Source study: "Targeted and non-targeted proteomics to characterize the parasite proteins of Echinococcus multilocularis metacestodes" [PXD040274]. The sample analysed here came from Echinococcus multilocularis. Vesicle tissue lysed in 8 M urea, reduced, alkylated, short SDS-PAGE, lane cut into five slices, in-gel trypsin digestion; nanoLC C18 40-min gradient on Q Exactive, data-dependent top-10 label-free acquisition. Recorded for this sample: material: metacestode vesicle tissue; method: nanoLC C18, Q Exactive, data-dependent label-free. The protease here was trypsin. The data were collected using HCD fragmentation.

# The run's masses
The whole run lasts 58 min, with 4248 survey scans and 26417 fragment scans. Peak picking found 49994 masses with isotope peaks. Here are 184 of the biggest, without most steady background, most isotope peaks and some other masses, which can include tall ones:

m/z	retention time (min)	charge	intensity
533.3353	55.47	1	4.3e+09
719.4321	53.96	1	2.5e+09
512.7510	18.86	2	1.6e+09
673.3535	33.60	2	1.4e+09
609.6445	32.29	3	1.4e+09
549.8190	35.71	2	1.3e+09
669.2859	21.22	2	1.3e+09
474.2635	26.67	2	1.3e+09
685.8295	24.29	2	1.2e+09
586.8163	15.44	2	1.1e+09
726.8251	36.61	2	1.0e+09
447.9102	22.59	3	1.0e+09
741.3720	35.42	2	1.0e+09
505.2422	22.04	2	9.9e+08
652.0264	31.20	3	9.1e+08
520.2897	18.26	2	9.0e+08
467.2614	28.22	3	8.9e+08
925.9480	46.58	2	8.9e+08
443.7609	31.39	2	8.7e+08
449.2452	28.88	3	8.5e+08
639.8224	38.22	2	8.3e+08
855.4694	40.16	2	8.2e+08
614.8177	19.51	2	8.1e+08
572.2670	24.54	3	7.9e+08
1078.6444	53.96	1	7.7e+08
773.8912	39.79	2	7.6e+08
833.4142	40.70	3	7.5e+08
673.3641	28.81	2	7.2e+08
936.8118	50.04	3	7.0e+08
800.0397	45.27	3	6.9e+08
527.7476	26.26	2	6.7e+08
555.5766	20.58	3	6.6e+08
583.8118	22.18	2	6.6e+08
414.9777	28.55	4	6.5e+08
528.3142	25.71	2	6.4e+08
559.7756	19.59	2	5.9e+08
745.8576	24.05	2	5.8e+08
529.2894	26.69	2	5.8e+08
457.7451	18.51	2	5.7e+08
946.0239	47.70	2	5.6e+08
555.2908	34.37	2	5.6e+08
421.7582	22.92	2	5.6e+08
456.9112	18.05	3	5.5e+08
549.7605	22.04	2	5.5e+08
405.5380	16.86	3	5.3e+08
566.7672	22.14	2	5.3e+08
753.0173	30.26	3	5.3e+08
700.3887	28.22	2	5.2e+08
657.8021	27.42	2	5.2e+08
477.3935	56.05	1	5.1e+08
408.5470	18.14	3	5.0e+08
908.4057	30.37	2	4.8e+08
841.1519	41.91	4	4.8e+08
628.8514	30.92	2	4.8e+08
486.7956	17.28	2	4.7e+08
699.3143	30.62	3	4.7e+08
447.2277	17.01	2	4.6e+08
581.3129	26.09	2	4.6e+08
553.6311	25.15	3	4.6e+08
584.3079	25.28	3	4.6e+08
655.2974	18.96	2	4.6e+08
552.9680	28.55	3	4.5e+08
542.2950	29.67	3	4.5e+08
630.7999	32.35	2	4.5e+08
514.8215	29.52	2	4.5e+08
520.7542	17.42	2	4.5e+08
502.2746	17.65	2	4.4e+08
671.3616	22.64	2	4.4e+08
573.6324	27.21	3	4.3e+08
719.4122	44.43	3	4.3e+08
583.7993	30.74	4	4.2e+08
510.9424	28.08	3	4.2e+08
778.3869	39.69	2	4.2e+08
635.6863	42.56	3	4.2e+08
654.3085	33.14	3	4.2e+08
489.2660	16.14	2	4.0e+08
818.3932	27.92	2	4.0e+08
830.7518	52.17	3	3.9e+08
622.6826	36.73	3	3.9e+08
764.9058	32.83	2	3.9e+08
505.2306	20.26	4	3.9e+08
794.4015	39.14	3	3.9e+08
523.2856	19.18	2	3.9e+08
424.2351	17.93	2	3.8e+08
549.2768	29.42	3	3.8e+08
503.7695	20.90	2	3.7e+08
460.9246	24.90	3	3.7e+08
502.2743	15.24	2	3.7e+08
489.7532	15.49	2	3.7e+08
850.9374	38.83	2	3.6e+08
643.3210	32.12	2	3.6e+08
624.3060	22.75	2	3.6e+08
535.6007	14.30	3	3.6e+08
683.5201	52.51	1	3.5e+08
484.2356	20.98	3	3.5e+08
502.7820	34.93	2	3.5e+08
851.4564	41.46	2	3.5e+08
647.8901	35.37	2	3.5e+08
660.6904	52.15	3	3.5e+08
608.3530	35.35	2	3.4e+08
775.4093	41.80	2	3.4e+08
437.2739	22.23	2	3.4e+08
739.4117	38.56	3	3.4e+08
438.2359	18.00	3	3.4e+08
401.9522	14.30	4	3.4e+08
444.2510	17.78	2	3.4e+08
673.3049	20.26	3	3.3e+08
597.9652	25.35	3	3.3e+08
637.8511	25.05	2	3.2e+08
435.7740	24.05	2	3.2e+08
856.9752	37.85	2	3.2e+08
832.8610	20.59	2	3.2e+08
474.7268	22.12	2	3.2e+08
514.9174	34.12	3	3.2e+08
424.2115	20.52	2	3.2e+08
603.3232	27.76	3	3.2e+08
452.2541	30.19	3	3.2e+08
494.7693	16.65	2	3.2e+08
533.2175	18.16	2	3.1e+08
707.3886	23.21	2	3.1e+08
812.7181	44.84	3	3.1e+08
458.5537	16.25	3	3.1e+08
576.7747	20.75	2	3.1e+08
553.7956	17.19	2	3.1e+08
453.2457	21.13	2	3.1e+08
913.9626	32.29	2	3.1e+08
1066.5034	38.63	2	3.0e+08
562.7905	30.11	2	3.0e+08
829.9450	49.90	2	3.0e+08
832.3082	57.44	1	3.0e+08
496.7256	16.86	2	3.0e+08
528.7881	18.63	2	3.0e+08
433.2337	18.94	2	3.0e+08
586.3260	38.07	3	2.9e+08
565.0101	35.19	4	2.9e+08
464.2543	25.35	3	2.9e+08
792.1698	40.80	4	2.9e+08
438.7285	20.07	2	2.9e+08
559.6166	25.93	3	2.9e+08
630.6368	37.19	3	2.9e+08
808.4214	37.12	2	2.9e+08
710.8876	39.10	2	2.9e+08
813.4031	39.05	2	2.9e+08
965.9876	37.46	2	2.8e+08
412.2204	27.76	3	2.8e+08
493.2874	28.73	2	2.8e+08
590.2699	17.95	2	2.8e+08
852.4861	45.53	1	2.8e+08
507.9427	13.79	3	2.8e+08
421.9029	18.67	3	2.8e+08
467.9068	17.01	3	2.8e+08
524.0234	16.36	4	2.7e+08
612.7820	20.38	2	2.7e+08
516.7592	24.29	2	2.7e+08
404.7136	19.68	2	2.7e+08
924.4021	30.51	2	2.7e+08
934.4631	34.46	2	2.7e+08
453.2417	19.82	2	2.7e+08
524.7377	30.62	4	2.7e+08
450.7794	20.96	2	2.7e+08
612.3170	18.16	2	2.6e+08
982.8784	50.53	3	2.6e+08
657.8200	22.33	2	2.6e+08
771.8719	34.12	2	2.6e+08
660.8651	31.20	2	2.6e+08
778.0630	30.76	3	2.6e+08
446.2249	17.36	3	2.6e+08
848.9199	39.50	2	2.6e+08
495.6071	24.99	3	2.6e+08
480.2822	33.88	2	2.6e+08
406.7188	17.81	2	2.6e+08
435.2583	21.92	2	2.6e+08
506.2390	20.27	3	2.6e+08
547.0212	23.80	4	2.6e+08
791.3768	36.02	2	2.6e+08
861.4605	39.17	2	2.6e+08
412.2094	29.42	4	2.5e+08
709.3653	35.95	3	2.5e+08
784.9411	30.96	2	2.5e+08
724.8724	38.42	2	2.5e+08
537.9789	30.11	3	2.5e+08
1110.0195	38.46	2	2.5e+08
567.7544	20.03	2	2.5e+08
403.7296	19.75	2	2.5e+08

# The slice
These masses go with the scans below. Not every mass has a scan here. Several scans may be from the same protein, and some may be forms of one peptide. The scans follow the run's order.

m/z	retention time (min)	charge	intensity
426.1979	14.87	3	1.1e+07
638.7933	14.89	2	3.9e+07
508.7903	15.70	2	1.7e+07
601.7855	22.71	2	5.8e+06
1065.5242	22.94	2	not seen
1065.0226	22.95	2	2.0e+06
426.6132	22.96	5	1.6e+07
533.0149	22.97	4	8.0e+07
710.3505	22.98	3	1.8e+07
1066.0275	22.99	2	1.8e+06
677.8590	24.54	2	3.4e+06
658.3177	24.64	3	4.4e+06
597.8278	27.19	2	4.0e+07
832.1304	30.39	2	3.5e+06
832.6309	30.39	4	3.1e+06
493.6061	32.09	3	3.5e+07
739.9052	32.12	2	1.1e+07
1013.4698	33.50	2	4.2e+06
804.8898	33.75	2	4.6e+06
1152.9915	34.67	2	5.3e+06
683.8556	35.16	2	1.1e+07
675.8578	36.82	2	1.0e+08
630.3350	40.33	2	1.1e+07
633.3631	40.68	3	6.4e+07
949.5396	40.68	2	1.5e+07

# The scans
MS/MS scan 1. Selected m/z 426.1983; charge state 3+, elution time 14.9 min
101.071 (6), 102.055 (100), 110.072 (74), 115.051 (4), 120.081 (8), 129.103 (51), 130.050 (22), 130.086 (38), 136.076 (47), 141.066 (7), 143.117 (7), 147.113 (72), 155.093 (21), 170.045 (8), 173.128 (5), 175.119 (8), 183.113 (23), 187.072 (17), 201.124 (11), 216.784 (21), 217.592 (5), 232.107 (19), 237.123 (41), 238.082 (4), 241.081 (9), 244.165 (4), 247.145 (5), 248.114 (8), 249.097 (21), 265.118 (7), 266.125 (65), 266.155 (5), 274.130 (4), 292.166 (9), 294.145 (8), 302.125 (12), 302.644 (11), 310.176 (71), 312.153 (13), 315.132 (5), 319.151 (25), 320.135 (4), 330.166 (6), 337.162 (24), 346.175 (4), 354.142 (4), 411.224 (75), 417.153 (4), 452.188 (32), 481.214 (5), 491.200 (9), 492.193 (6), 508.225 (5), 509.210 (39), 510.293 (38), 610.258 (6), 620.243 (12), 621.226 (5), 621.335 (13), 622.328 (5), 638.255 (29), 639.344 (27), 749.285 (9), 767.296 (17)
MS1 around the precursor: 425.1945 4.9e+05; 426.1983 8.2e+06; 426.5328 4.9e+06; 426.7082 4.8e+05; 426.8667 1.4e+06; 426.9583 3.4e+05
Assignments: 147.113 y1 +K; 310.176 y2 +Y; 411.224 y3 +T; 510.293 y4 +V; 266.125 b2 +HQ; 337.162 b3 +A; 452.188 b4 +D; 509.210 b5 +G; 638.255 b6 +E; 767.296 b7 +E; 129.103 y1-H2O; 130.086 y1-NH3; 292.166 y2-H2O; 248.114 b2-H2O; 249.097 b2-NH3; 319.151 b3-H2O; 320.135 b3-NH3; 217.592 b4-H2O²⁺; 491.200 b5-H2O; 620.243 b6-H2O; 621.226 b6-NH3; 749.285 b7-H2O; 481.214 a5; 610.258 a6; 173.128 internal VT-CO; 183.113 internal VT-H2O; 187.072 internal AD; 201.124 internal VT; 237.123 internal TY-CO; 265.118 internal TY; 312.153 internal EVT-H2O; 315.132 internal QAD; 330.166 internal EVT; 101.071 Q immonium; 102.055 E immonium; 110.072 H immonium; 136.076 Y immonium
Best match: HQADGEEVTYK
Reliability: 0.99
Protein: Lamin (EmuJ_000973400, A0A068YFE8)

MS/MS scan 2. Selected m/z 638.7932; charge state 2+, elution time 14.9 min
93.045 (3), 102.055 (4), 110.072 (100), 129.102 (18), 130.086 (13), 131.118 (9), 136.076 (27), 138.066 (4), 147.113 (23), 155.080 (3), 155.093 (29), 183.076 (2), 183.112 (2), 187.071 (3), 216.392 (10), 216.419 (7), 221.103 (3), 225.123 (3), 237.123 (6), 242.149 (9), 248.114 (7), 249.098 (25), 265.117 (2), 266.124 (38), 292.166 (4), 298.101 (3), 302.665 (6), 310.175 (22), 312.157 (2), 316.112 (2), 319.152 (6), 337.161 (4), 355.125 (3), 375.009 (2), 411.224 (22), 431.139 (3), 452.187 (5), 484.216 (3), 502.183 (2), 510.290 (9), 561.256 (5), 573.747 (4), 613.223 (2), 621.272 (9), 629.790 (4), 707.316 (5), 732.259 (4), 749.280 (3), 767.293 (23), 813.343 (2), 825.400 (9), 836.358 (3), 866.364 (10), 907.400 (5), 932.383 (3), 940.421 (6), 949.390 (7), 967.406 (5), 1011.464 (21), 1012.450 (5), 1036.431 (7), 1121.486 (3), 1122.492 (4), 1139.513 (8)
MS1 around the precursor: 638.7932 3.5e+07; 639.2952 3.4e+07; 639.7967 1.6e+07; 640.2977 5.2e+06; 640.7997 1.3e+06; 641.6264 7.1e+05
The same neutral mass as scan 1, in a different charge state and at about the same time. Recurring here: that scan's b2, b3, b4, b7, y1, y2, y3 and y4.
Assignments: 147.113 y1 +K; 310.175 y2 +Y; 411.224 y3 +T; 510.290 y4 +V; 825.400 y7 +GEE; 940.421 y8 +D; 1011.464 y9 +A; 1139.513 y10 +Q; 266.124 b2 +HQ; 337.161 b3 +A; 452.187 b4 +D; 767.293 b7 +GEE; 866.364 b8 +V; 967.406 b9 +T; 484.216 b9²⁺; 129.102 y1-H2O; 130.086 y1-NH3; 292.166 y2-H2O; 1122.492 y10-NH3; 561.256 y10-H2O²⁺; 248.114 b2-H2O; 249.098 b2-NH3; 319.152 b3-H2O; 749.280 b7-H2O; 949.390 b9-H2O; 629.790 p-H2O²⁺; 187.071 internal AD; 237.123 internal TY-CO; 265.117 internal TY; 298.101 internal GEE-H2O; 316.112 internal GEE; 431.139 internal DGEE; 102.055 E immonium; 110.072 H immonium; 136.076 Y immonium
Best match: HQADGEEVTYK
Reliability: 0.99
Protein: Lamin (EmuJ_000973400, A0A068YFE8)

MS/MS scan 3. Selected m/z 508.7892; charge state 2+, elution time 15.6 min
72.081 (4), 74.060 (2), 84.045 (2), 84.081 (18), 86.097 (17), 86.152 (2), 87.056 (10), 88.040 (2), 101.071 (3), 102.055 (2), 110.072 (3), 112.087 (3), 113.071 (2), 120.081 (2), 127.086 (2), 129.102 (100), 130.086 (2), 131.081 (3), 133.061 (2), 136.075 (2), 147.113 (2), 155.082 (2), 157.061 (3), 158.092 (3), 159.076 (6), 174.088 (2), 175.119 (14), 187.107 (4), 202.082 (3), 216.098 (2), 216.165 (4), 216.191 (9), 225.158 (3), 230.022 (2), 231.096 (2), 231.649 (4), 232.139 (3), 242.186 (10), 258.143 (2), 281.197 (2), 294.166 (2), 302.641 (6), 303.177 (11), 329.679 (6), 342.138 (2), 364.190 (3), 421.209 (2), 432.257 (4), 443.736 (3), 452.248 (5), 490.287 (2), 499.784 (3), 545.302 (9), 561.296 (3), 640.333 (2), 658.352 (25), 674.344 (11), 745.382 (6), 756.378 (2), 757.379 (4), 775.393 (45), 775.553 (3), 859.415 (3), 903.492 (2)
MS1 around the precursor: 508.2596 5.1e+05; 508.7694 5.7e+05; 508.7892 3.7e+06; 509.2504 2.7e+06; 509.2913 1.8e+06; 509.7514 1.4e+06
Assignments: 175.119 y1 +R; 303.177 y2 +Q; 545.302 y4 +LE; 674.344 y5 +E; 775.393 y6 +T; 903.492 y7 +K; 452.248 y7²⁺; 242.186 b2 +LK; 158.092 y1-NH3; 757.379 y6-H2O; 443.736 y7-NH3²⁺; 225.158 b2-NH3; 499.784 p-H2O²⁺; 74.060 T immonium; 84.045 E-H2O immonium; 84.081 K-NH3 immonium; 86.097 L/I immonium; 101.071 Q immonium; 102.055 E immonium; 112.087 R-NH3 immonium
Best match: LKTELEQR
Reliability: 0.99
Protein: Lamin (EmuJ_000973400, A0A068YFE8)
Probably co-isolated: ASNSPESIGR (2+), giving 159.076 b2; 232.139 y2; 432.257 y4; 561.296 y5; 658.352 y6; 745.382 y7

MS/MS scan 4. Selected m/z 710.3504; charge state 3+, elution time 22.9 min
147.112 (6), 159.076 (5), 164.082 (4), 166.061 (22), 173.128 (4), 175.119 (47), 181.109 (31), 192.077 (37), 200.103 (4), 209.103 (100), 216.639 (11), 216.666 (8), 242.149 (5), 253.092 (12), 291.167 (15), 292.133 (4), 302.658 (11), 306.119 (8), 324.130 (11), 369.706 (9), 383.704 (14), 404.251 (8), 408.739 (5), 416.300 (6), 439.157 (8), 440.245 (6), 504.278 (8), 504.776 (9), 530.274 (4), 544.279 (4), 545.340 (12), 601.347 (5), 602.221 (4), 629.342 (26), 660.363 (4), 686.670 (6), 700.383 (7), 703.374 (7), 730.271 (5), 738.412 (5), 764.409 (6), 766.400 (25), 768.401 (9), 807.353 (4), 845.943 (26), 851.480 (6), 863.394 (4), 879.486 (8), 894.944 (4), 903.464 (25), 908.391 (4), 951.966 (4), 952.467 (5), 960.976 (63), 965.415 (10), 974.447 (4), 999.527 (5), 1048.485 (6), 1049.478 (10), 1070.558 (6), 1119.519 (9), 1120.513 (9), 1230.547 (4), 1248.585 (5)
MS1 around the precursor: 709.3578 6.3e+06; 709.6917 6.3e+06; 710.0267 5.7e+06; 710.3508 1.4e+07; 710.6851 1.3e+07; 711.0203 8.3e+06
Assignments: 175.119 y1 +R; 416.300 y3 +IK; 545.340 y4 +E; 660.363 y5 +D; 408.739 y6²⁺ +R; 700.383 y12²⁺; 764.409 y13²⁺ +Q; 845.943 y14²⁺ +Y; 903.464 y15²⁺ +D; 960.976 y16²⁺ +D; 686.670 y17³⁺ +H; 209.103 b2 +AH; 324.130 b3 +D; 439.157 b4 +D; 602.221 b5 +Y; 730.271 b6 +Q; 999.527 y8-NH3; 1070.558 y9-NH3; 894.944 y15-NH3²⁺; 951.966 y16-H2O²⁺; 952.467 y16-NH3²⁺; 306.119 b3-H2O; 181.109 a2; 200.103 internal QA; 242.149 internal QL; 253.092 internal HD
Best match: AHDDYQAQLAAERDEIKR
Reliability: 0.99
Protein: Lamin (EmuJ_000973400, A0A068YFE8)
Probably co-isolated: MREIVHIQAGQC(+57.02)GNQIGSK (3+), giving 147.112 y1; 291.167 y3; 404.251 y4; 530.274 b4; 629.342 b5; 703.374 y7; 766.400 b6; 879.486 b7; 1048.485 y10; 1119.519 y11

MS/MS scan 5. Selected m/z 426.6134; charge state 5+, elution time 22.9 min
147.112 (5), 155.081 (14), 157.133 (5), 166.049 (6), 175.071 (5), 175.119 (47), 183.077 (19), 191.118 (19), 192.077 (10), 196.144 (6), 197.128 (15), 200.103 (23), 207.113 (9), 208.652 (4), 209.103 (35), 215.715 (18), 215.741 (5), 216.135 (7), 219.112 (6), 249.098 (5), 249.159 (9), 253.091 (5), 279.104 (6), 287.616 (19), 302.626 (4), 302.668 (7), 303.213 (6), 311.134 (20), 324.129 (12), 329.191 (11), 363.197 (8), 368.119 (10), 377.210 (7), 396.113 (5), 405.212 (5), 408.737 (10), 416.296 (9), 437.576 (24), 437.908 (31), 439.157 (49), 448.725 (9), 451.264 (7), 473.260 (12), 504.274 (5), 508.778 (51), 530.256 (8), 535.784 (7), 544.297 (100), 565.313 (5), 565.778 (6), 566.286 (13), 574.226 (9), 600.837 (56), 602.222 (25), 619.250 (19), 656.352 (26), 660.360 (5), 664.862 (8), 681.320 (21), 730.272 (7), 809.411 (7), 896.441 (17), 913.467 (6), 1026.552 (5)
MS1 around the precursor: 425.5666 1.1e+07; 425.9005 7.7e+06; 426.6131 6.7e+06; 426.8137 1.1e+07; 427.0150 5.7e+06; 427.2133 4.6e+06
The same neutral mass as scan 4, in a different charge state and at about the same time. The peaks in common include that scan's b3, b4, b5, b6, y1, y3, y5 and y6²⁺.
Assignments: 175.119 y1 +R; 303.213 y2 +K; 416.296 y3 +I; 208.652 y3²⁺; 660.360 y5 +DE; 408.737 y6²⁺ +R; 473.260 y7²⁺ +E; 508.778 y8²⁺ +A; 544.297 y9²⁺ +A; 363.197 y9³⁺; 600.837 y10²⁺ +L; 664.862 y11²⁺ +Q; 209.103 b2 +AH; 324.129 b3 +D; 439.157 b4 +D; 602.222 b5 +Y; 730.272 b6 +Q; 535.784 y9-NH3²⁺; 656.352 y11-NH3²⁺; 574.226 a5; 200.103 internal QA; 253.091 internal HD; 368.119 internal HDD
Best match: AHDDYQAQLAAERDEIKR
Reliability: 0.99
Protein: Lamin (EmuJ_000973400, A0A068YFE8)

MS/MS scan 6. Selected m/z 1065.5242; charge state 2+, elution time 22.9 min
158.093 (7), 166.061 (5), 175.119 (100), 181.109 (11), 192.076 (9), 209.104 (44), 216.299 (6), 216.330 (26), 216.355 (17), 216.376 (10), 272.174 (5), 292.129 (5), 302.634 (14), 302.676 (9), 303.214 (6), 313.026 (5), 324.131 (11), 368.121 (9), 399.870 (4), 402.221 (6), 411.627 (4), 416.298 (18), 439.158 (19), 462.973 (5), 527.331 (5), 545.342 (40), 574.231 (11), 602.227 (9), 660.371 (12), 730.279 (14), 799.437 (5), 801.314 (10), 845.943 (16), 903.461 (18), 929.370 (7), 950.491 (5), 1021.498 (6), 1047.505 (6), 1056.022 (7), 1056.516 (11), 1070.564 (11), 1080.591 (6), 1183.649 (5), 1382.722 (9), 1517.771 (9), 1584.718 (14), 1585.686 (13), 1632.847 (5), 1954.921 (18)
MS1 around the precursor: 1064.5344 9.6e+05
Assignments: 175.119 y1 +R; 303.214 y2 +K; 416.298 y3 +I; 545.342 y4 +E; 660.371 y5 +D; 845.943 y14²⁺; 903.461 y15²⁺ +D; 209.104 b2 +AH; 324.131 b3 +D; 439.158 b4 +D; 602.227 b5 +Y; 730.279 b6 +Q; 801.314 b7 +A; 929.370 b8 +Q; 1584.718 b14; 1954.921 b17 +EIK; 158.093 y1-NH3; 527.331 y4-H2O; 799.437 y6-NH3; 1070.564 y9-NH3; 1183.649 y10-NH3; 1382.722 y12-NH3; 181.109 a2; 1056.022 p-H2O²⁺; 1056.516 p-NH3²⁺; 292.129 internal YQ; 368.121 internal HDD
Best match: AHDDYQAQLAAERDEIKR at M+1
Reliability: 0.99
Protein: Lamin (EmuJ_000973400, A0A068YFE8)

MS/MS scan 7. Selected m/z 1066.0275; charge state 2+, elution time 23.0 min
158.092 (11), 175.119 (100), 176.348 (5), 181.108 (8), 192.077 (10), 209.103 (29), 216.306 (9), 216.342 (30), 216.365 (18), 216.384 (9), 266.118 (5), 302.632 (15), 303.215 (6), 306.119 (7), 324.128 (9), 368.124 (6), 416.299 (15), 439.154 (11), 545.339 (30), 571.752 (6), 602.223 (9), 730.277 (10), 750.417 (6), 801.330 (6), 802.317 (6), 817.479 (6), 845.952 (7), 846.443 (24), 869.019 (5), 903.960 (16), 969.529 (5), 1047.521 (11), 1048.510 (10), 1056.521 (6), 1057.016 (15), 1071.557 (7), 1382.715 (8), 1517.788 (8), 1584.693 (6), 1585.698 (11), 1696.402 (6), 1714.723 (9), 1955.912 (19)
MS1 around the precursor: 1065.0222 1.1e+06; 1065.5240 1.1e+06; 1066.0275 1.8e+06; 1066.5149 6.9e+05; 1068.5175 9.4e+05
Assignments: 175.119 y1 +R; 303.215 y2 +K; 416.299 y3 +I; 545.339 y4 +E; 845.952 y14²⁺; 209.103 b2 +AH; 324.128 b3 +D; 439.154 b4 +D; 602.223 b5 +Y; 730.277 b6 +Q; 801.330 b7 +A; 1584.693 b14; 158.092 y1-NH3; 1382.715 y12-NH3; 306.119 b3-H2O; 181.108 a2; 1056.521 p-NH3²⁺; 1057.016 p-NH3²⁺+i; 1585.698 b14+i
Best match: AHDDYQAQLAAERDEIKR at M+2
Reliability: 0.75
Next best: AHDDYQAQ(+0.98)LAAERDEIKR at M+1, 0.20
Either deamidation, or the instrument picked a heavier isotope.
Protein: Lamin (EmuJ_000973400, A0A068YFE8)

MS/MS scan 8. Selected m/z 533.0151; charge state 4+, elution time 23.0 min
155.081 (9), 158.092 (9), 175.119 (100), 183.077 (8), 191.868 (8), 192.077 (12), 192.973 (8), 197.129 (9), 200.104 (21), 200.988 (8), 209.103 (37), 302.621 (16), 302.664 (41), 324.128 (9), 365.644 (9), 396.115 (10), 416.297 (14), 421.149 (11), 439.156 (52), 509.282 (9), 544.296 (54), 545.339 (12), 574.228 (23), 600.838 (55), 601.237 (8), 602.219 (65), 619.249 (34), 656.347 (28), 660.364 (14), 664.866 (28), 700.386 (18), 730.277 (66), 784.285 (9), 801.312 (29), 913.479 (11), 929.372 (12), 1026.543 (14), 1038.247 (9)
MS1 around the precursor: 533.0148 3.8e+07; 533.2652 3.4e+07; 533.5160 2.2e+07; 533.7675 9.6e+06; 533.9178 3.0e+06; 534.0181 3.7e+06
Same neutral mass as scan 5, at another charge and at about the same time. The peaks in common include that scan's b5, b6, y1, y3, y5, y9²⁺, y10²⁺ and y11²⁺.
Assignments: 175.119 y1 +R; 416.297 y3 +IK; 545.339 y4 +E; 660.364 y5 +D; 544.296 y9²⁺; 600.838 y10²⁺ +L; 664.866 y11²⁺ +Q; 700.386 y12²⁺ +A; 209.103 b2 +AH; 324.128 b3 +D; 439.156 b4 +D; 602.219 b5 +Y; 730.277 b6 +Q; 365.644 b6²⁺; 801.312 b7 +A; 929.372 b8 +Q; 158.092 y1-NH3; 656.347 y11-NH3²⁺; 421.149 b4-H2O; 784.285 b7-NH3; 574.228 a5; 200.104 internal QA
Best match: AHDDYQAQLAAERDEIKR
Reliability: 0.99
Protein: Lamin (EmuJ_000973400, A0A068YFE8)

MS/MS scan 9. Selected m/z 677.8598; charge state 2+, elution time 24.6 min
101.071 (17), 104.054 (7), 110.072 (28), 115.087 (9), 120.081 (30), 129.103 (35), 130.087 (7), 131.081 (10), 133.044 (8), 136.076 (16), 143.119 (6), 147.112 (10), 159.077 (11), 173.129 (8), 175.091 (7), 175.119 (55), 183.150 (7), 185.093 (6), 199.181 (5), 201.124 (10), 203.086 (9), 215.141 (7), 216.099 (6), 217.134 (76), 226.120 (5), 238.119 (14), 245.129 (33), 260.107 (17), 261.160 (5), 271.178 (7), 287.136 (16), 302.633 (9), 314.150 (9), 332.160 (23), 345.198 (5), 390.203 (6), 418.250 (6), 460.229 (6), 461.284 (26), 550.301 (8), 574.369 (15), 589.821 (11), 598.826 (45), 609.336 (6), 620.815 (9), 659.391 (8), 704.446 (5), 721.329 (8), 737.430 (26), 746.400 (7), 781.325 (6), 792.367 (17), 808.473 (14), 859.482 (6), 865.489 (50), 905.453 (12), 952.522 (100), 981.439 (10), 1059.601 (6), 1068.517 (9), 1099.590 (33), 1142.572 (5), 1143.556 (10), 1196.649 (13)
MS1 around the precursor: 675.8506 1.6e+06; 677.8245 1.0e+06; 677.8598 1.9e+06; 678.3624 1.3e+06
Assignments: 175.119 y1 +R; 461.284 y4 +GTK; 574.369 y5 +I; 737.430 y6 +Y; 808.473 y7 +A; 865.489 y8 +G; 952.522 y9 +S; 1099.590 y10 +F; 550.301 y10²⁺; 1196.649 y11 +P; 598.826 y11²⁺; 159.077 b2 +AS; 589.821 y11-H2O²⁺; 238.119 b3-H2O; 131.081 a2; 185.093 internal SP; 216.099 internal SGA; 217.134 internal PF-CO; 245.129 internal PF; 314.150 internal SPF-H2O; 332.160 internal SPF; 120.081 F immonium; 136.076 Y immonium
Best match: ASPFSGAYIGTKR
Reliability: 0.99
Protein: Lamin (EmuJ_000973400, A0A068YFE8)

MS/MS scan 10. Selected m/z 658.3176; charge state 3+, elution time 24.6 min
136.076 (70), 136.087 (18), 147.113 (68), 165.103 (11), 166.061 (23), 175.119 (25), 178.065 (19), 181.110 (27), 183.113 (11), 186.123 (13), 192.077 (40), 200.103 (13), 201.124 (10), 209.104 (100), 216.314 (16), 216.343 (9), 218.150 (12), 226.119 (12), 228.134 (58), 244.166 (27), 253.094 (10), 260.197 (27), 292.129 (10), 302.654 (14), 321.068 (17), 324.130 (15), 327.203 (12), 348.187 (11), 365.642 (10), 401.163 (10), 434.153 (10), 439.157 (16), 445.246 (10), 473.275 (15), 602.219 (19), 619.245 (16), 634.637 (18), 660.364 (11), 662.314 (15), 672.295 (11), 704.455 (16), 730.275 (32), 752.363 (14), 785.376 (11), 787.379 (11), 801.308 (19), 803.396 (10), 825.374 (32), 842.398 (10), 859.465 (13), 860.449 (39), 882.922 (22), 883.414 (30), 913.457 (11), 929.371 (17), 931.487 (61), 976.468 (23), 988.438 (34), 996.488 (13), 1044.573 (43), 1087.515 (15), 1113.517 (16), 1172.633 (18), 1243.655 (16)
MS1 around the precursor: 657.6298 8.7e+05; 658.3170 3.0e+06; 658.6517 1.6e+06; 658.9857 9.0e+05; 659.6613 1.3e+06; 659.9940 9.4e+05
Compared with scan 4, the neutral mass is about 156.10 Da lighter. The peaks in common include that scan's b2, b3, b4, b5 and b6. Moved by the same mass, divided by the ion's charge: that scan's y3 to 260.197 (y2 here), y16²⁺ to 882.922 (y15²⁺ here), y17³⁺ to 634.637 (y16³⁺ here).
Assignments: 147.113 y1 +K; 260.197 y2 +I; 660.364 y5 +RDE; 860.449 y7 +AE; 931.487 y8 +A; 1044.573 y9 +L; 1172.633 y10 +Q; 1243.655 y11 +A; 882.922 y15²⁺; 634.637 y16³⁺ +H; 209.104 b2 +AH; 324.130 b3 +D; 439.157 b4 +D; 602.219 b5 +Y; 730.275 b6 +Q; 365.642 b6²⁺; 801.308 b7 +A; 401.163 b7²⁺; 929.371 b8 +Q; 1113.517 b10 +LA; 913.457 y8-H2O; 181.110 a2; 200.103 internal QA; 253.094 internal HD; 292.129 internal YQ; 136.076 Y immonium
Best match: AHDDYQAQLAAERDEIK
Reliability: 0.99
Protein: Lamin (EmuJ_000973400, A0A068YFE8)

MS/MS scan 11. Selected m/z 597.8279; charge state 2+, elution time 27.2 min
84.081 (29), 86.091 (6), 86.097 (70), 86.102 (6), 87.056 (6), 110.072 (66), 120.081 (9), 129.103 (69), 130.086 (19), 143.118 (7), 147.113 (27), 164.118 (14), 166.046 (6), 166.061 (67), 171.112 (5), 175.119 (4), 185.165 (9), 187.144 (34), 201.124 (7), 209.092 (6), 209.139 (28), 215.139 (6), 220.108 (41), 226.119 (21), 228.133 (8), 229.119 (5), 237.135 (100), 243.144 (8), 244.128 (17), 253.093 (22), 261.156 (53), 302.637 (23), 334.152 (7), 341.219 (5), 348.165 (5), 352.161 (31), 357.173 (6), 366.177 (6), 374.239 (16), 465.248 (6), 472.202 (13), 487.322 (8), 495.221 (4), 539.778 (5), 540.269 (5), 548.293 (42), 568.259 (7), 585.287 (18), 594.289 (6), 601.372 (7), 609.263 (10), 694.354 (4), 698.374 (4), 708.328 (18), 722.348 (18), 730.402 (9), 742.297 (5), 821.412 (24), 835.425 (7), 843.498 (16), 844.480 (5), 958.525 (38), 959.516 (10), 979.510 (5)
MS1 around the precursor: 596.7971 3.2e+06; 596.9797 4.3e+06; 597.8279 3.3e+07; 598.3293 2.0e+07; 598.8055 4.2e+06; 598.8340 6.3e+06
Assignments: 147.113 y1 +K; 261.156 y2 +N; 374.239 y3 +L; 487.322 y4 +L; 601.372 y5 +N; 730.402 y6 +E; 843.498 y7 +L; 958.525 y8 +D; 548.293 y9²⁺ +H; 237.135 b2 +VH; 352.161 b3 +D; 465.248 b4 +L; 594.289 b5 +E; 708.328 b6 +N; 821.412 b7 +L; 129.103 y1-H2O; 130.086 y1-NH3; 243.144 y2-H2O; 244.128 y2-NH3; 539.778 y9-NH3²⁺; 334.152 b3-H2O; 209.139 a2; 201.124 internal DL-CO; 228.133 internal NL; 229.119 internal DL; 253.093 internal HD; 341.219 internal NLL; 366.177 internal HDL; 472.202 internal DLEN; 495.221 internal HDLE; 84.081 K-NH3 immonium; 86.097 L/I immonium; 87.056 N immonium; 110.072 H immonium
Best match: VHDLENLLNK
Reliability: 0.99
Protein: Lamin (EmuJ_000973400, A0A068YFE8)

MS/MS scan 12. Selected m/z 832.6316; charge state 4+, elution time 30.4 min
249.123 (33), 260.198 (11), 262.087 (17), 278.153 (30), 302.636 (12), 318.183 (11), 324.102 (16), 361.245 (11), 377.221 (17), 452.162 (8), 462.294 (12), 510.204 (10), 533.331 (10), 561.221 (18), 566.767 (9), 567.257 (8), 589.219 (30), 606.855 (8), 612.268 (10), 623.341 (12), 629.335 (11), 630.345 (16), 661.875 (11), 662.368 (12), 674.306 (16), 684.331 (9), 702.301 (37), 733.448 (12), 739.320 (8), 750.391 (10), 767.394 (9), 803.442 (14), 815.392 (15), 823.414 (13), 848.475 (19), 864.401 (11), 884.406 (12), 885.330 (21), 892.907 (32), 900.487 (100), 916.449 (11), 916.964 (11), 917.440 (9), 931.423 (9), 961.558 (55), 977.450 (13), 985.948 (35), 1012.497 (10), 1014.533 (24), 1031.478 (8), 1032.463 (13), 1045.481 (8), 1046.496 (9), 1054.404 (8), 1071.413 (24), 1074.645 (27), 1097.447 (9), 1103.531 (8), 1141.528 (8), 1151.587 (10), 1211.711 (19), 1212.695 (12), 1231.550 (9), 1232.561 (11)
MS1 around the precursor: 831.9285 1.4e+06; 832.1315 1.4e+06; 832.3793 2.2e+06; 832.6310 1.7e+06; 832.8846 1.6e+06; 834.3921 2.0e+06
Assignments: 278.153 y2 +MK; 377.221 y3 +V; 803.442 y7; 900.487 y8 +P; 1014.533 y9 +N; 1151.587 y10 +H; 864.401 y16²⁺; 892.907 y17²⁺ +G; 985.948 y18²⁺ +W; 249.123 b2 +TF; 510.204 b4 +NM(+15.99); 884.406 y17-NH3²⁺; 916.449 b9-CH4SO; 612.268 b11-H2O²⁺; 623.341 internal PPETVV
Best match: TFNM(+15.99)KPGSTC(+57.02)TIWGSDSDATHNPPETVVMK at M+3
Reliability: 0.90
Protein: Lamin (EmuJ_000973400, A0A068YFE8)

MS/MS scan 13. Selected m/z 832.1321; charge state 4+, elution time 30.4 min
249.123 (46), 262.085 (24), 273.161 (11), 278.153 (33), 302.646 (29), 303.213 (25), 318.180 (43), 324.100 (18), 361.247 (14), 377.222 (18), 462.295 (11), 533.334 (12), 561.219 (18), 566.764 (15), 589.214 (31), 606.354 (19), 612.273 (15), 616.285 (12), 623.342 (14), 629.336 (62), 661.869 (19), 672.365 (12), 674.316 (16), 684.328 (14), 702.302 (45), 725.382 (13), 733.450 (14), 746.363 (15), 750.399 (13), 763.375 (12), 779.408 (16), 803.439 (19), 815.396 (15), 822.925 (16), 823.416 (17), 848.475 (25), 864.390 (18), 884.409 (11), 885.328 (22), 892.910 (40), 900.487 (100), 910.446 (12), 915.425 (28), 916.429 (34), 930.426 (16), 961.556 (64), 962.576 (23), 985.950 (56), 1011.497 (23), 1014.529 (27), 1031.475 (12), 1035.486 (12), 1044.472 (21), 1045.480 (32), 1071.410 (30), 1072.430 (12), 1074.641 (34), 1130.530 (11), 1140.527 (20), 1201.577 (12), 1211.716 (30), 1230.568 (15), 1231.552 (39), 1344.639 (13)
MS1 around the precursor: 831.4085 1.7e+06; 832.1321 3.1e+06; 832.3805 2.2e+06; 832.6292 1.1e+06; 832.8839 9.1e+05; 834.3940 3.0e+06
Assignments: 278.153 y2 +MK; 377.222 y3 +V; 803.439 y7; 900.487 y8 +P; 1014.529 y9 +N; 763.375 y14²⁺; 892.910 y17²⁺ +GSD; 985.950 y18²⁺ +W; 249.123 b2 +TF; 623.342 internal PPETVV
Best match: TFNM(+15.99)KPGSTC(+57.02)TIWGSDSDATHNPPETVVMK at M+1
Reliability: 0.85
Next best: something else, 0.15
Protein: Lamin (EmuJ_000973400, A0A068YFE8)

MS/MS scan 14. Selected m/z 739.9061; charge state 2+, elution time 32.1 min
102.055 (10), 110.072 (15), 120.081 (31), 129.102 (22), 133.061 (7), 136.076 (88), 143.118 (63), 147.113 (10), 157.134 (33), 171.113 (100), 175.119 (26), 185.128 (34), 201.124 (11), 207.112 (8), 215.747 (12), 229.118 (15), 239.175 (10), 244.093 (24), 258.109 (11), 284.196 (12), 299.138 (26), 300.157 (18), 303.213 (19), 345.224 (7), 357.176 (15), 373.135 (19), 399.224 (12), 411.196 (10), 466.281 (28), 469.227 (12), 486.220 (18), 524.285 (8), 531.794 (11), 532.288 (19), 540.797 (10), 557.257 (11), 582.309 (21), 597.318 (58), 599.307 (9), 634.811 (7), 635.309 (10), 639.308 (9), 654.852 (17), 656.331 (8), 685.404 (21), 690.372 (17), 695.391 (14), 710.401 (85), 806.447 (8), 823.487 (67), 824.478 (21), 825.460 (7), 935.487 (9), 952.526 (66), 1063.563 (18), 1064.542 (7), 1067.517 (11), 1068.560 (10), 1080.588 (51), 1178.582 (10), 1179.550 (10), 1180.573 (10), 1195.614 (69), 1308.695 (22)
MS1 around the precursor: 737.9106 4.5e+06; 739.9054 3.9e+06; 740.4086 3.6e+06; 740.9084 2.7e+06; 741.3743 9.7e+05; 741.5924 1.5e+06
Assignments: 147.113 y1 +K; 303.213 y2 +R; 466.281 y3 +Y; 597.318 y4 +M; 710.401 y5 +L; 823.487 y6 +I; 952.526 y7 +E; 1080.588 y8 +Q; 540.797 y8²⁺; 1195.614 y9 +D; 1308.695 y10 +L; 654.852 y10²⁺; 690.372 y11²⁺ +A; 171.113 b2 +VA; 284.196 b3 +L; 399.224 b4 +D; 656.331 b6 +QE; 129.102 y1-H2O; 1063.563 y8-NH3; 531.794 y8-H2O²⁺; 532.288 y8-NH3²⁺; 1178.582 y9-NH3; 143.118 a2; 157.134 internal AL-CO; 185.128 internal AL; 201.124 internal LD-CO; 229.118 internal LD; 244.093 internal DQ; 258.109 internal QE; 300.157 internal ALD; 357.176 internal LDQ; 373.135 internal DQE; 486.220 internal LDQE; 102.055 E immonium; 136.076 Y immonium
Best match: VALDQEILMYRK
Reliability: 0.99
Protein: Lamin (EmuJ_000973400, A0A068YFE8)

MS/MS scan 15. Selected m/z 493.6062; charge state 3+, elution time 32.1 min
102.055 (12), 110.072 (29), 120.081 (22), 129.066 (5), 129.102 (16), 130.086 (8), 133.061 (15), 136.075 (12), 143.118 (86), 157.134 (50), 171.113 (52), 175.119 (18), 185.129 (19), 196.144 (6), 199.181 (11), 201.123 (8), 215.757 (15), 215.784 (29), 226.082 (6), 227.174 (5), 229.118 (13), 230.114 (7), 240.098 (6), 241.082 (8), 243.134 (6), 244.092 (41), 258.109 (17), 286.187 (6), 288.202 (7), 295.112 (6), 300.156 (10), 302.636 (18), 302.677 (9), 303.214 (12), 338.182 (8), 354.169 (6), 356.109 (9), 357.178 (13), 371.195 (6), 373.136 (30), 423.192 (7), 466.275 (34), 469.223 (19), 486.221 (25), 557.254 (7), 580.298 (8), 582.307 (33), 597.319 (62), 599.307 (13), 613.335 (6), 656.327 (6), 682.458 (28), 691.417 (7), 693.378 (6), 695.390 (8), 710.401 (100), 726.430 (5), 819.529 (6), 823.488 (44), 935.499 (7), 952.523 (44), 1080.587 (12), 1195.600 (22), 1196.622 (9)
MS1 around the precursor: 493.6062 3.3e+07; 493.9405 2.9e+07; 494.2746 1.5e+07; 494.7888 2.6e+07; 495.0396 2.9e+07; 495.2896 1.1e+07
Same neutral mass as scan 14, at another charge and at about the same time. Recurring here: scan 14's y2, y3, y4, y5, y6, y7, y8 and y9.
Assignments: 303.214 y2 +RK; 466.275 y3 +Y; 597.319 y4 +M; 710.401 y5 +L; 823.488 y6 +I; 952.523 y7 +E; 1080.587 y8 +Q; 1195.600 y9 +D; 171.113 b2 +VA; 656.327 b6; 129.102 y1-H2O; 130.086 y1-NH3; 286.187 y2-NH3; 580.298 y4-NH3; 693.378 y5-NH3; 935.499 y7-NH3; 143.118 a2; 157.134 internal AL-CO; 185.129 internal AL; 199.181 internal IL-CO; 201.123 internal LD-CO; 227.174 internal IL; 229.118 internal LD; 230.114 internal QE-CO; 240.098 internal QE-H2O; 243.134 internal EI; 244.092 internal DQ; 258.109 internal QE; 295.112 internal MY; 300.156 internal ALD; 357.178 internal LDQ; 371.195 internal QEI; 373.136 internal DQE; 486.221 internal LDQE; 102.055 E immonium; 136.075 Y immonium
Best match: VALDQEILMYRK
Reliability: 0.99
Protein: Lamin (EmuJ_000973400, A0A068YFE8)

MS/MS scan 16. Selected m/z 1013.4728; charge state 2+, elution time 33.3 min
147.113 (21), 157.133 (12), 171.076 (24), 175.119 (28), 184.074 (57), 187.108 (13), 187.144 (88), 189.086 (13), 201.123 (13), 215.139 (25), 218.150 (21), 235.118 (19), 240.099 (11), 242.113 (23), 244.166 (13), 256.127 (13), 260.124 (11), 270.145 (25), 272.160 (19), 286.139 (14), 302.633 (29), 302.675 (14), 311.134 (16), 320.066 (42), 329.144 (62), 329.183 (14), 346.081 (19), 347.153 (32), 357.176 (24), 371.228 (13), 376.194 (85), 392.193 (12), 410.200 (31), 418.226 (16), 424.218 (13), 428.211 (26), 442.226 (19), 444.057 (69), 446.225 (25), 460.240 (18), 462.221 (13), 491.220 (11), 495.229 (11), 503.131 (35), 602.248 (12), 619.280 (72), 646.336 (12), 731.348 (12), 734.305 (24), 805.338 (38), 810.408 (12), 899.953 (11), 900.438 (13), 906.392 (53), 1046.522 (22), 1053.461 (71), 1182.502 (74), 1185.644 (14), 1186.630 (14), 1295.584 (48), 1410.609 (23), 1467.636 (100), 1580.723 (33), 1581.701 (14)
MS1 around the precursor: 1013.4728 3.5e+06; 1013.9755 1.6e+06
Assignments: 175.119 y1 +R; 376.194 y4 +GSG; 491.220 y5 +D; 619.280 y6 +Q; 734.305 y7 +D; 805.338 y8 +A; 906.392 y9 +T; 1053.461 y10 +F; 1182.502 y11 +E; 1295.584 y12 +I; 1410.609 y13 +D; 1467.636 y14 +G; 1580.723 y15 +I; 187.108 b2 +VS; 446.225 b5 +TSA; 602.248 y6-NH3; 270.145 b3-H2O; 357.176 b4-H2O; 428.211 b5-H2O; 171.076 internal ST-H2O; 189.086 internal ST; 242.113 internal TSA-H2O; 260.124 internal TSA; 272.160 internal SAI; 286.139 internal IGD; 329.183 internal SAIG
Best match: VSTSAIGDIEFTADQDGSGR
Reliability: 0.99
Protein: Lamin (EmuJ_000973400, A0A068YFE8)

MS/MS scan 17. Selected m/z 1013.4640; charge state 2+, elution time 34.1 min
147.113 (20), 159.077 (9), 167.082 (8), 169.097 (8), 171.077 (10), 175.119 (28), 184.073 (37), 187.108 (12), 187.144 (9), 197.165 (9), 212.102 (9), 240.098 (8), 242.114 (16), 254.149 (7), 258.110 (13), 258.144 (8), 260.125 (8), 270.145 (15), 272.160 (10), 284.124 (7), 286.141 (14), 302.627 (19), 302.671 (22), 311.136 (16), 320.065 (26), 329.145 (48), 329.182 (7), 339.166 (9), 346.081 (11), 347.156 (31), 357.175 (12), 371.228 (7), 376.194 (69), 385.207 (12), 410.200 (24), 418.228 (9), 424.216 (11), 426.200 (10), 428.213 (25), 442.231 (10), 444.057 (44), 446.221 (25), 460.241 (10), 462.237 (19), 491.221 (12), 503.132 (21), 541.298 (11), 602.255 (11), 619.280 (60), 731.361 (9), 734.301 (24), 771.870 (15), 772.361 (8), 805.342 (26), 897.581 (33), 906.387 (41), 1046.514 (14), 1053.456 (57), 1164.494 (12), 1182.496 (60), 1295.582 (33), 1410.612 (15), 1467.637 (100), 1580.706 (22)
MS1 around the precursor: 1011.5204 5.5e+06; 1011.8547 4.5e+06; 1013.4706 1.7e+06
The same precursor as scan 16. Recurring here: that scan's y8, y9, y10, y11, y12, y13, y14 and y15.
Assignments: 175.119 y1 +R; 376.194 y4 +GSG; 491.221 y5 +D; 619.280 y6 +Q; 734.301 y7 +D; 805.342 y8 +A; 906.387 y9 +T; 1053.456 y10 +F; 1182.496 y11 +E; 1295.582 y12 +I; 1410.612 y13 +D; 1467.637 y14 +G; 1580.706 y15 +I; 187.108 b2 +VS; 446.221 b5 +TSA; 731.361 b8 +IGD; 602.255 y6-NH3; 1164.494 y11-H2O; 169.097 b2-H2O; 270.145 b3-H2O; 357.175 b4-H2O; 428.213 b5-H2O; 541.298 b6-H2O; 418.228 a5; 159.077 internal SA; 242.114 internal TSA-H2O; 254.149 internal SAI-H2O; 260.125 internal TSA; 272.160 internal SAI; 286.141 internal IGD; 329.182 internal SAIG; 347.156 internal STSA
Best match: VSTSAIGDIEFTADQDGSGR
Reliability: 0.90
Protein: Lamin (EmuJ_000973400, A0A068YFE8)

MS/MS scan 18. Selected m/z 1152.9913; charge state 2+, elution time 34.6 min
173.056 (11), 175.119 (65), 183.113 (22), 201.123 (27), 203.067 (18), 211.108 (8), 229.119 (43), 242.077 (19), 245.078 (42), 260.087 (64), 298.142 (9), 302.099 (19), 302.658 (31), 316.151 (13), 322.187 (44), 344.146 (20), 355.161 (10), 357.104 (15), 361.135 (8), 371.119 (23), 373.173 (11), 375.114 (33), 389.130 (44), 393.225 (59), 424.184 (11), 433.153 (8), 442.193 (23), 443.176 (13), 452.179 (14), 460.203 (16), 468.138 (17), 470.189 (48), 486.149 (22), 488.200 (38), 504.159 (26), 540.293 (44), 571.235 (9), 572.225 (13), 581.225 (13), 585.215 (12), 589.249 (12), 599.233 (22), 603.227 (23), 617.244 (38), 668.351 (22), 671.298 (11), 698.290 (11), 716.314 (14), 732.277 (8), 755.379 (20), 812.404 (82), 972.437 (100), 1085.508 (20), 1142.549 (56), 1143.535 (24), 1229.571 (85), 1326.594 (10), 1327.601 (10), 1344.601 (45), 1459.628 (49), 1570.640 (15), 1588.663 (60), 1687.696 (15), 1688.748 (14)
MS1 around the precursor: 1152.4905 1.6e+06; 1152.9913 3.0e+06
Assignments: 175.119 y1 +R; 322.187 y2 +F; 393.225 y3 +A; 540.293 y4 +F; 668.351 y5 +Q; 755.379 y6 +S; 812.404 y7 +G; 972.437 y8 +C(+57.02); 1085.508 y9 +L; 1142.549 y10 +G; 1229.571 y11 +S; 1344.601 y12 +D; 1459.628 y13 +D; 1588.663 y14 +E; 229.119 b2 +LD; 316.151 b3 +S; 373.173 b4 +G; 488.200 b5 +D; 617.244 b6 +E; 716.314 b7 +V; 1326.594 y12-H2O; 211.108 b2-H2O; 298.142 b3-H2O; 355.161 b4-H2O; 470.189 b5-H2O; 599.233 b6-H2O; 201.123 a2; 460.203 a5; 589.249 a6; 173.056 internal GD; 203.067 internal DS; 242.077 internal DSG-H2O; 245.078 internal DE; 260.087 internal DSG; 302.099 internal GDE; 344.146 internal DEV; 375.114 internal DSGD; 389.130 internal SGDE; 433.153 internal C(+57.02)GSQ; 1327.601 y12-H2O+i
Best match: LDSGDEVEDDSGLC(+57.02)GSQFAFR at M+1
Reliability: 0.98
Protein: Lamin (EmuJ_000973400, A0A068YFE8)

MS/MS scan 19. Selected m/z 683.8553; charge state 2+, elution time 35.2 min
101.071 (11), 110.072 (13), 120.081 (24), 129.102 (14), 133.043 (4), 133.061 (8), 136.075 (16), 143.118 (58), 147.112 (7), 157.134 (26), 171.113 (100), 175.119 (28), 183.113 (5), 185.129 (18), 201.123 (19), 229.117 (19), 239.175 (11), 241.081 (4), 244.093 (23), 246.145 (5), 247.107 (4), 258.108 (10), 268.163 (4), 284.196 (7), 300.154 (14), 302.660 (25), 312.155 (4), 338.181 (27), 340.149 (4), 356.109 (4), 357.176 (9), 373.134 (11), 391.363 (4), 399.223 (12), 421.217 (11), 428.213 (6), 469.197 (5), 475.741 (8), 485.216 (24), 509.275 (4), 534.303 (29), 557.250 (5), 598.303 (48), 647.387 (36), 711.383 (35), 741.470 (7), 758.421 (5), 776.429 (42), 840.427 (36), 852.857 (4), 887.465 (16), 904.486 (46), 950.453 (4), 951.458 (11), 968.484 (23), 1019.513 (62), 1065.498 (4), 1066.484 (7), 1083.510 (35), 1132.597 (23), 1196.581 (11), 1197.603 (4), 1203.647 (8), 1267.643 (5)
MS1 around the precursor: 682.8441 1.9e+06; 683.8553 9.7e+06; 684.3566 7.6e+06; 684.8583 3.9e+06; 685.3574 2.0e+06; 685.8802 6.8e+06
Compared with scan 15, this peptide measures about 112.10 Da lighter. Recurring here: scan 15's b2. Shifted by that mass: scan 15's y4 to 485.216 (y3 here), y5 to 598.303 (y4 here), y6 to 711.383 (y5 here), y7 to 840.427 (y6 here), y8 to 968.484 (y7 here).
Assignments: 175.119 y1 +R; 338.181 y2 +Y; 485.216 y3 +M(+15.99); 598.303 y4 +L; 711.383 y5 +I; 840.427 y6 +E; 968.484 y7 +Q; 1083.510 y8 +D; 171.113 b2 +VA; 284.196 b3 +L; 399.223 b4 +D; 421.217 y3-CH4SO; 534.303 y4-CH4SO; 647.387 y5-CH4SO; 776.429 y6-CH4SO; 904.486 y7-CH4SO; 951.458 y7-NH3; 475.741 y7-H2O²⁺; 1019.513 y8-CH4SO; 1065.498 y8-H2O; 1066.484 y8-NH3; 1132.597 y9-CH4SO; 509.275 b5-H2O; 143.118 a2; 157.134 internal AL-CO; 185.129 internal AL; 201.123 internal LD-CO; 229.117 internal LD; 244.093 internal DQ; 258.108 internal QE; 300.154 internal ALD; 357.176 internal LDQ; 373.134 internal DQE; 428.213 internal ALDQ; 101.071 Q immonium; 136.075 Y immonium
Best match: VALDQEILM(+15.99)YR
Reliability: 0.99
Protein: Lamin (EmuJ_000973400, A0A068YFE8)

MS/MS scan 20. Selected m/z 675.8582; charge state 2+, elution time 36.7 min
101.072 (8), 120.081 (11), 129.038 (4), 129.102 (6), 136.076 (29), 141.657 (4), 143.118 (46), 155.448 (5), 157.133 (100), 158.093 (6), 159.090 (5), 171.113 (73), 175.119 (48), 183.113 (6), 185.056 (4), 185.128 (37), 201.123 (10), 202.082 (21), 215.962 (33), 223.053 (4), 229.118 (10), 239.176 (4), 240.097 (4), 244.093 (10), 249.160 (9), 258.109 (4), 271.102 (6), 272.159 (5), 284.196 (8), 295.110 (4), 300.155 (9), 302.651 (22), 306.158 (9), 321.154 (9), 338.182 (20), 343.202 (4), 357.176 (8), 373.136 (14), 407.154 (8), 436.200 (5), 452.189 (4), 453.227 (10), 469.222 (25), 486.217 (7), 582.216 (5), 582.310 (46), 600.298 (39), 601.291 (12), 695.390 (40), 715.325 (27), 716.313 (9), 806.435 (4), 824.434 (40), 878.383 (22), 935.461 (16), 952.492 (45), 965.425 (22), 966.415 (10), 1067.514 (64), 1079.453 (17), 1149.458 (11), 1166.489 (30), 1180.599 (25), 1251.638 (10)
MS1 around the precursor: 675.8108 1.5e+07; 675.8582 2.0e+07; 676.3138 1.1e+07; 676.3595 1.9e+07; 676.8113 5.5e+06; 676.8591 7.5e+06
Compared with scan 19, this peptide measures about 15.99 Da lighter. Recurring here: scan 19's b2, b3, y1 and y2. Moved by the same mass: that scan's y3 to 469.222, y4 to 582.310, y5 to 695.390, y6 to 824.434, y7 to 952.492.
Assignments: 175.119 y1 +R; 338.182 y2 +Y; 469.222 y3 +M; 582.310 y4 +L; 695.390 y5 +I; 824.434 y6 +E; 952.492 y7 +Q; 1067.514 y8 +D; 1180.599 y9 +L; 1251.638 y10 +A; 171.113 b2 +VA; 284.196 b3 +L; 158.093 y1-NH3; 321.154 y2-NH3; 935.461 y7-NH3; 143.118 a2; 201.123 internal LD-CO; 229.118 internal LD; 240.097 internal QE-H2O; 244.093 internal DQ; 258.109 internal QE; 295.110 internal MY; 300.155 internal ALD; 357.176 internal LDQ; 373.136 internal DQE; 486.217 internal LDQE; 101.072 Q immonium; 136.076 Y immonium
Best match: VALDQEILMYR
Reliability: 0.99
Protein: Lamin (EmuJ_000973400, A0A068YFE8)
Probably co-isolated: ALSNSYDFFMR (2+), giving 185.128 b2; 272.159 b3; 306.158 y2; 453.227 y3; 600.298 y4; 715.325 y5; 878.383 y6; 1079.453 y8; 1166.489 y9

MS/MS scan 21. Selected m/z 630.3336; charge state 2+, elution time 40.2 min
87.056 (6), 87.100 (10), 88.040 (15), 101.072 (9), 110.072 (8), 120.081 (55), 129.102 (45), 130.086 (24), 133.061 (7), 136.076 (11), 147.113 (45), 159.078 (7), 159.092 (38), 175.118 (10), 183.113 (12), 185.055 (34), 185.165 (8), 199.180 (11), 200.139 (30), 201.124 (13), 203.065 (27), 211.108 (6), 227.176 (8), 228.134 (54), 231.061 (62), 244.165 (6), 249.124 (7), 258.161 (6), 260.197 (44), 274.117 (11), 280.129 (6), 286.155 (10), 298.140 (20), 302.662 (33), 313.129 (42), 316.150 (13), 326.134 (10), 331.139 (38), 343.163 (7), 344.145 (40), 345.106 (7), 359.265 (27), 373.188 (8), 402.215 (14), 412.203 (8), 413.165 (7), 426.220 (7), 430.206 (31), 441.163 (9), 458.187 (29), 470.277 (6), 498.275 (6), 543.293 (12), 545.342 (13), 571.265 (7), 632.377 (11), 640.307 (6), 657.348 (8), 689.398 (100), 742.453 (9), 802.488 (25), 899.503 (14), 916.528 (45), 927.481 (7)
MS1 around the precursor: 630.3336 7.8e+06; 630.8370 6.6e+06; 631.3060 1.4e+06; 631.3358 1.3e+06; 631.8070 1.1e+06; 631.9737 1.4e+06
Assignments: 147.113 y1 +K; 260.197 y2 +L; 359.265 y3 +V; 545.342 y4 +W; 632.377 y5 +S; 689.398 y6 +G; 802.488 y7 +I; 916.528 y8 +N; 231.061 b2 +DD; 344.145 b3 +I; 458.187 b4 +N; 129.102 y1-H2O; 130.086 y1-NH3; 899.503 y8-NH3; 326.134 b3-H2O; 441.163 b4-NH3; 88.040 a1; 203.065 a2; 316.150 a3; 200.139 internal IN-CO; 228.134 internal IN; 258.161 internal WV-CO; 274.117 internal SW; 286.155 internal WV; 313.129 internal GSW-H2O; 331.139 internal GSW; 343.163 internal DIN; 373.188 internal SWV; 430.206 internal GSWV; 87.056 N immonium; 159.092 W immonium
Best match: DDINIGSWVLK
Reliability: 0.99
Protein: Lamin (EmuJ_000973400, A0A068YFE8)

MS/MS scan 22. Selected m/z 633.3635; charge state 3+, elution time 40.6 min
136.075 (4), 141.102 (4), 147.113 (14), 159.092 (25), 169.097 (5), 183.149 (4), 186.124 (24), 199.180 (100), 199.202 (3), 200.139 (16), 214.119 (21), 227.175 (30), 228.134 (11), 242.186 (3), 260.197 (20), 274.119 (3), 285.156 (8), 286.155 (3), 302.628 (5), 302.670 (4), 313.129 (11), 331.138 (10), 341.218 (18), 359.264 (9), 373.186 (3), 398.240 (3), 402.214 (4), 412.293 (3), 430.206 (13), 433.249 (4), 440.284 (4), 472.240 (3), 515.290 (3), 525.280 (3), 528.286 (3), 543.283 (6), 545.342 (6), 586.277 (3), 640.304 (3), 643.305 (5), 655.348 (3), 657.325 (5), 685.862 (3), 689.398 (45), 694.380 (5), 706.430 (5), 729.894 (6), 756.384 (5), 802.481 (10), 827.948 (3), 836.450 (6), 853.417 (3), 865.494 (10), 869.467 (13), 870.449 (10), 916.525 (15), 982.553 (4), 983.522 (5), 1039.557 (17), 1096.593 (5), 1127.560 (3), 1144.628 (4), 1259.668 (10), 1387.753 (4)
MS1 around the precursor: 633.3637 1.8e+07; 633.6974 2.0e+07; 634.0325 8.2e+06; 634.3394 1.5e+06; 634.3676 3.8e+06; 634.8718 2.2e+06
Compared with scan 21, the neutral mass is about 638.42 Da heavier. The peaks in common include that scan's y1, y2, y3, y4, y6, y7 and y8. Shifted by that mass: that scan's b2 to 869.467 (b8 here), b3 to 982.553 (b9 here), b4 to 1096.593 (b10 here).
Assignments: 147.113 y1 +K; 260.197 y2 +L; 359.264 y3 +V; 545.342 y4 +W; 689.398 y6 +GS; 802.481 y7 +I; 916.525 y8 +N; 1144.628 y10 +DI; 1259.668 y11 +D; 1387.753 y12 +K; 694.380 y12²⁺; 729.894 y13²⁺ +A; 836.450 y15²⁺ +NV; 227.175 b2 +LI; 341.218 b3 +N; 440.284 b4 +V; 869.467 b8; 982.553 b9 +I; 1096.593 b10 +N; 242.186 y2-H2O; 685.862 y12-NH3²⁺; 827.948 y15-NH3²⁺; 199.180 a2; 412.293 a4; 186.124 internal NV-CO; 200.139 internal AK; 214.119 internal NV; 228.134 internal IN; 274.119 internal SW; 285.156 internal NVA; 286.155 internal WV; 313.129 internal GSW-H2O; 331.138 internal GSW; 373.186 internal SWV; 398.240 internal INVA; 430.206 internal GSWV; 472.240 internal KDDI; 159.092 W immonium
Best match: LINVAKDDINIGSWVLK
Reliability: 0.99
Protein: Lamin (EmuJ_000973400, A0A068YFE8)

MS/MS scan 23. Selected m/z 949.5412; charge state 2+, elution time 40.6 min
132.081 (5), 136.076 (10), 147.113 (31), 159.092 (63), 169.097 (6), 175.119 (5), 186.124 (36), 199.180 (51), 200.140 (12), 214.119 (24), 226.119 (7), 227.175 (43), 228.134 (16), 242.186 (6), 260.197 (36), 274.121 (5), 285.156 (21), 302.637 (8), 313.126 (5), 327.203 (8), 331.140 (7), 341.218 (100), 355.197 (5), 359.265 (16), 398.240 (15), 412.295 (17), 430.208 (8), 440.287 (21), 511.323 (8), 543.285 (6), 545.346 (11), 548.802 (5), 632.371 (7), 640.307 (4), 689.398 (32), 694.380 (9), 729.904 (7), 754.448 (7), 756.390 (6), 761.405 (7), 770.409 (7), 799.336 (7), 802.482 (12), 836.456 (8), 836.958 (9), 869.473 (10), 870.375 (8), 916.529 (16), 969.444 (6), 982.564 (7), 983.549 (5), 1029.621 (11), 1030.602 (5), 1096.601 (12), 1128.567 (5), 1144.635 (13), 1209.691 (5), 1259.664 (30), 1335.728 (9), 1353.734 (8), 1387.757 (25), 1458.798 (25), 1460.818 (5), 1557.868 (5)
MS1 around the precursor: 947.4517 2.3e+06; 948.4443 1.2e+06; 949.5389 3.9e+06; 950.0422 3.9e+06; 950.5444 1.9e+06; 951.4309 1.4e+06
Same neutral mass as scan 22, at another charge and at about the same time. The peaks in common include that scan's y7, y8, y10, y11, y12, y12²⁺, y13²⁺ and y15²⁺.
Assignments: 147.113 y1 +K; 260.197 y2 +L; 359.265 y3 +V; 545.346 y4 +W; 632.371 y5 +S; 689.398 y6 +G; 802.482 y7 +I; 916.529 y8 +N; 1144.635 y10 +DI; 1259.664 y11 +D; 1387.757 y12 +K; 694.380 y12²⁺; 1458.798 y13 +A; 729.904 y13²⁺; 1557.868 y14 +V; 836.456 y15²⁺ +N; 227.175 b2 +LI; 341.218 b3 +N; 440.287 b4 +V; 511.323 b5 +A; 754.448 b7 +KD; 869.473 b8 +D; 982.564 b9 +I; 1096.601 b10 +N; 548.802 b10²⁺; 1209.691 b11 +I; 1353.734 b13 +GS; 770.409 b14²⁺ +W; 242.186 y2-H2O; 1335.728 b13-H2O; 761.405 b14-H2O²⁺; 199.180 a2; 412.295 a4; 186.124 internal NV-CO; 200.140 internal AK; 214.119 internal NV; 228.134 internal IN; 274.121 internal SW; 285.156 internal NVA; 327.203 internal INV; 331.140 internal GSW; 398.240 internal INVA; 430.208 internal GSWV; 159.092 W immonium; 836.958 y15²⁺+i
Best match: LINVAKDDINIGSWVLK
Reliability: 0.99
Protein: Lamin (EmuJ_000973400, A0A068YFE8)

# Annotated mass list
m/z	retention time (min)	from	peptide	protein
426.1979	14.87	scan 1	HQADGEEVTYK	Lamin (A0A068YFE8)
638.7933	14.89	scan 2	HQADGEEVTYK	Lamin (A0A068YFE8)
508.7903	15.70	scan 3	LKTELEQR	Lamin (A0A068YFE8)
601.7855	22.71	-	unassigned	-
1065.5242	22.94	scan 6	AHDDYQAQLAAERDEIKR at M+1	Lamin (A0A068YFE8)
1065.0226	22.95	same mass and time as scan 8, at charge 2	AHDDYQAQLAAERDEIKR	Lamin (A0A068YFE8)
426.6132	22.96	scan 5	AHDDYQAQLAAERDEIKR	Lamin (A0A068YFE8)
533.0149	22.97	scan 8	AHDDYQAQLAAERDEIKR	Lamin (A0A068YFE8)
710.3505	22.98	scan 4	AHDDYQAQLAAERDEIKR	Lamin (A0A068YFE8)
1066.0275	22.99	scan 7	AHDDYQAQLAAERDEIKR at M+2 (uncertain)	Lamin (A0A068YFE8)
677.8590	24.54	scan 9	ASPFSGAYIGTKR	Lamin (A0A068YFE8)
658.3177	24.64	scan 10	AHDDYQAQLAAERDEIK	Lamin (A0A068YFE8)
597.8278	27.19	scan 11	VHDLENLLNK	Lamin (A0A068YFE8)
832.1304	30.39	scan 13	TFNM(+15.99)KPGSTC(+57.02)TIWGSDSDATHNPPETVVMK at M+1	Lamin (A0A068YFE8)
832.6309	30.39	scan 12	TFNM(+15.99)KPGSTC(+57.02)TIWGSDSDATHNPPETVVMK at M+3	Lamin (A0A068YFE8)
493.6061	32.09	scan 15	VALDQEILMYRK	Lamin (A0A068YFE8)
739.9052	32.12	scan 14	VALDQEILMYRK	Lamin (A0A068YFE8)
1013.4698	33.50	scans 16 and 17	VSTSAIGDIEFTADQDGSGR	Lamin (A0A068YFE8)
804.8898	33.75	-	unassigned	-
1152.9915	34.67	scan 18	LDSGDEVEDDSGLC(+57.02)GSQFAFR at M+1	Lamin (A0A068YFE8)
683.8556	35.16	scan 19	VALDQEILM(+15.99)YR	Lamin (A0A068YFE8)
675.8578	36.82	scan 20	VALDQEILMYR	Lamin (A0A068YFE8)
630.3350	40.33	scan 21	DDINIGSWVLK	Lamin (A0A068YFE8)
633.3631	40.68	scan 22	LINVAKDDINIGSWVLK	Lamin (A0A068YFE8)
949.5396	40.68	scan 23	LINVAKDDINIGSWVLK	Lamin (A0A068YFE8)

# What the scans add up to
- Scans 1, 2, 3, 4, 5, 6, 7, 8, 9, 10, 11, 12, 13, 14, 15, 16, 17, 18, 19, 20, 21, 22 and 23: 13 peptides of Lamin (EmuJ_000973400, A0A068YFE8). These scans cover residues 370-405, 417-428, 445-457, 460-500, 504-531 and 535-564 of its 659 residues.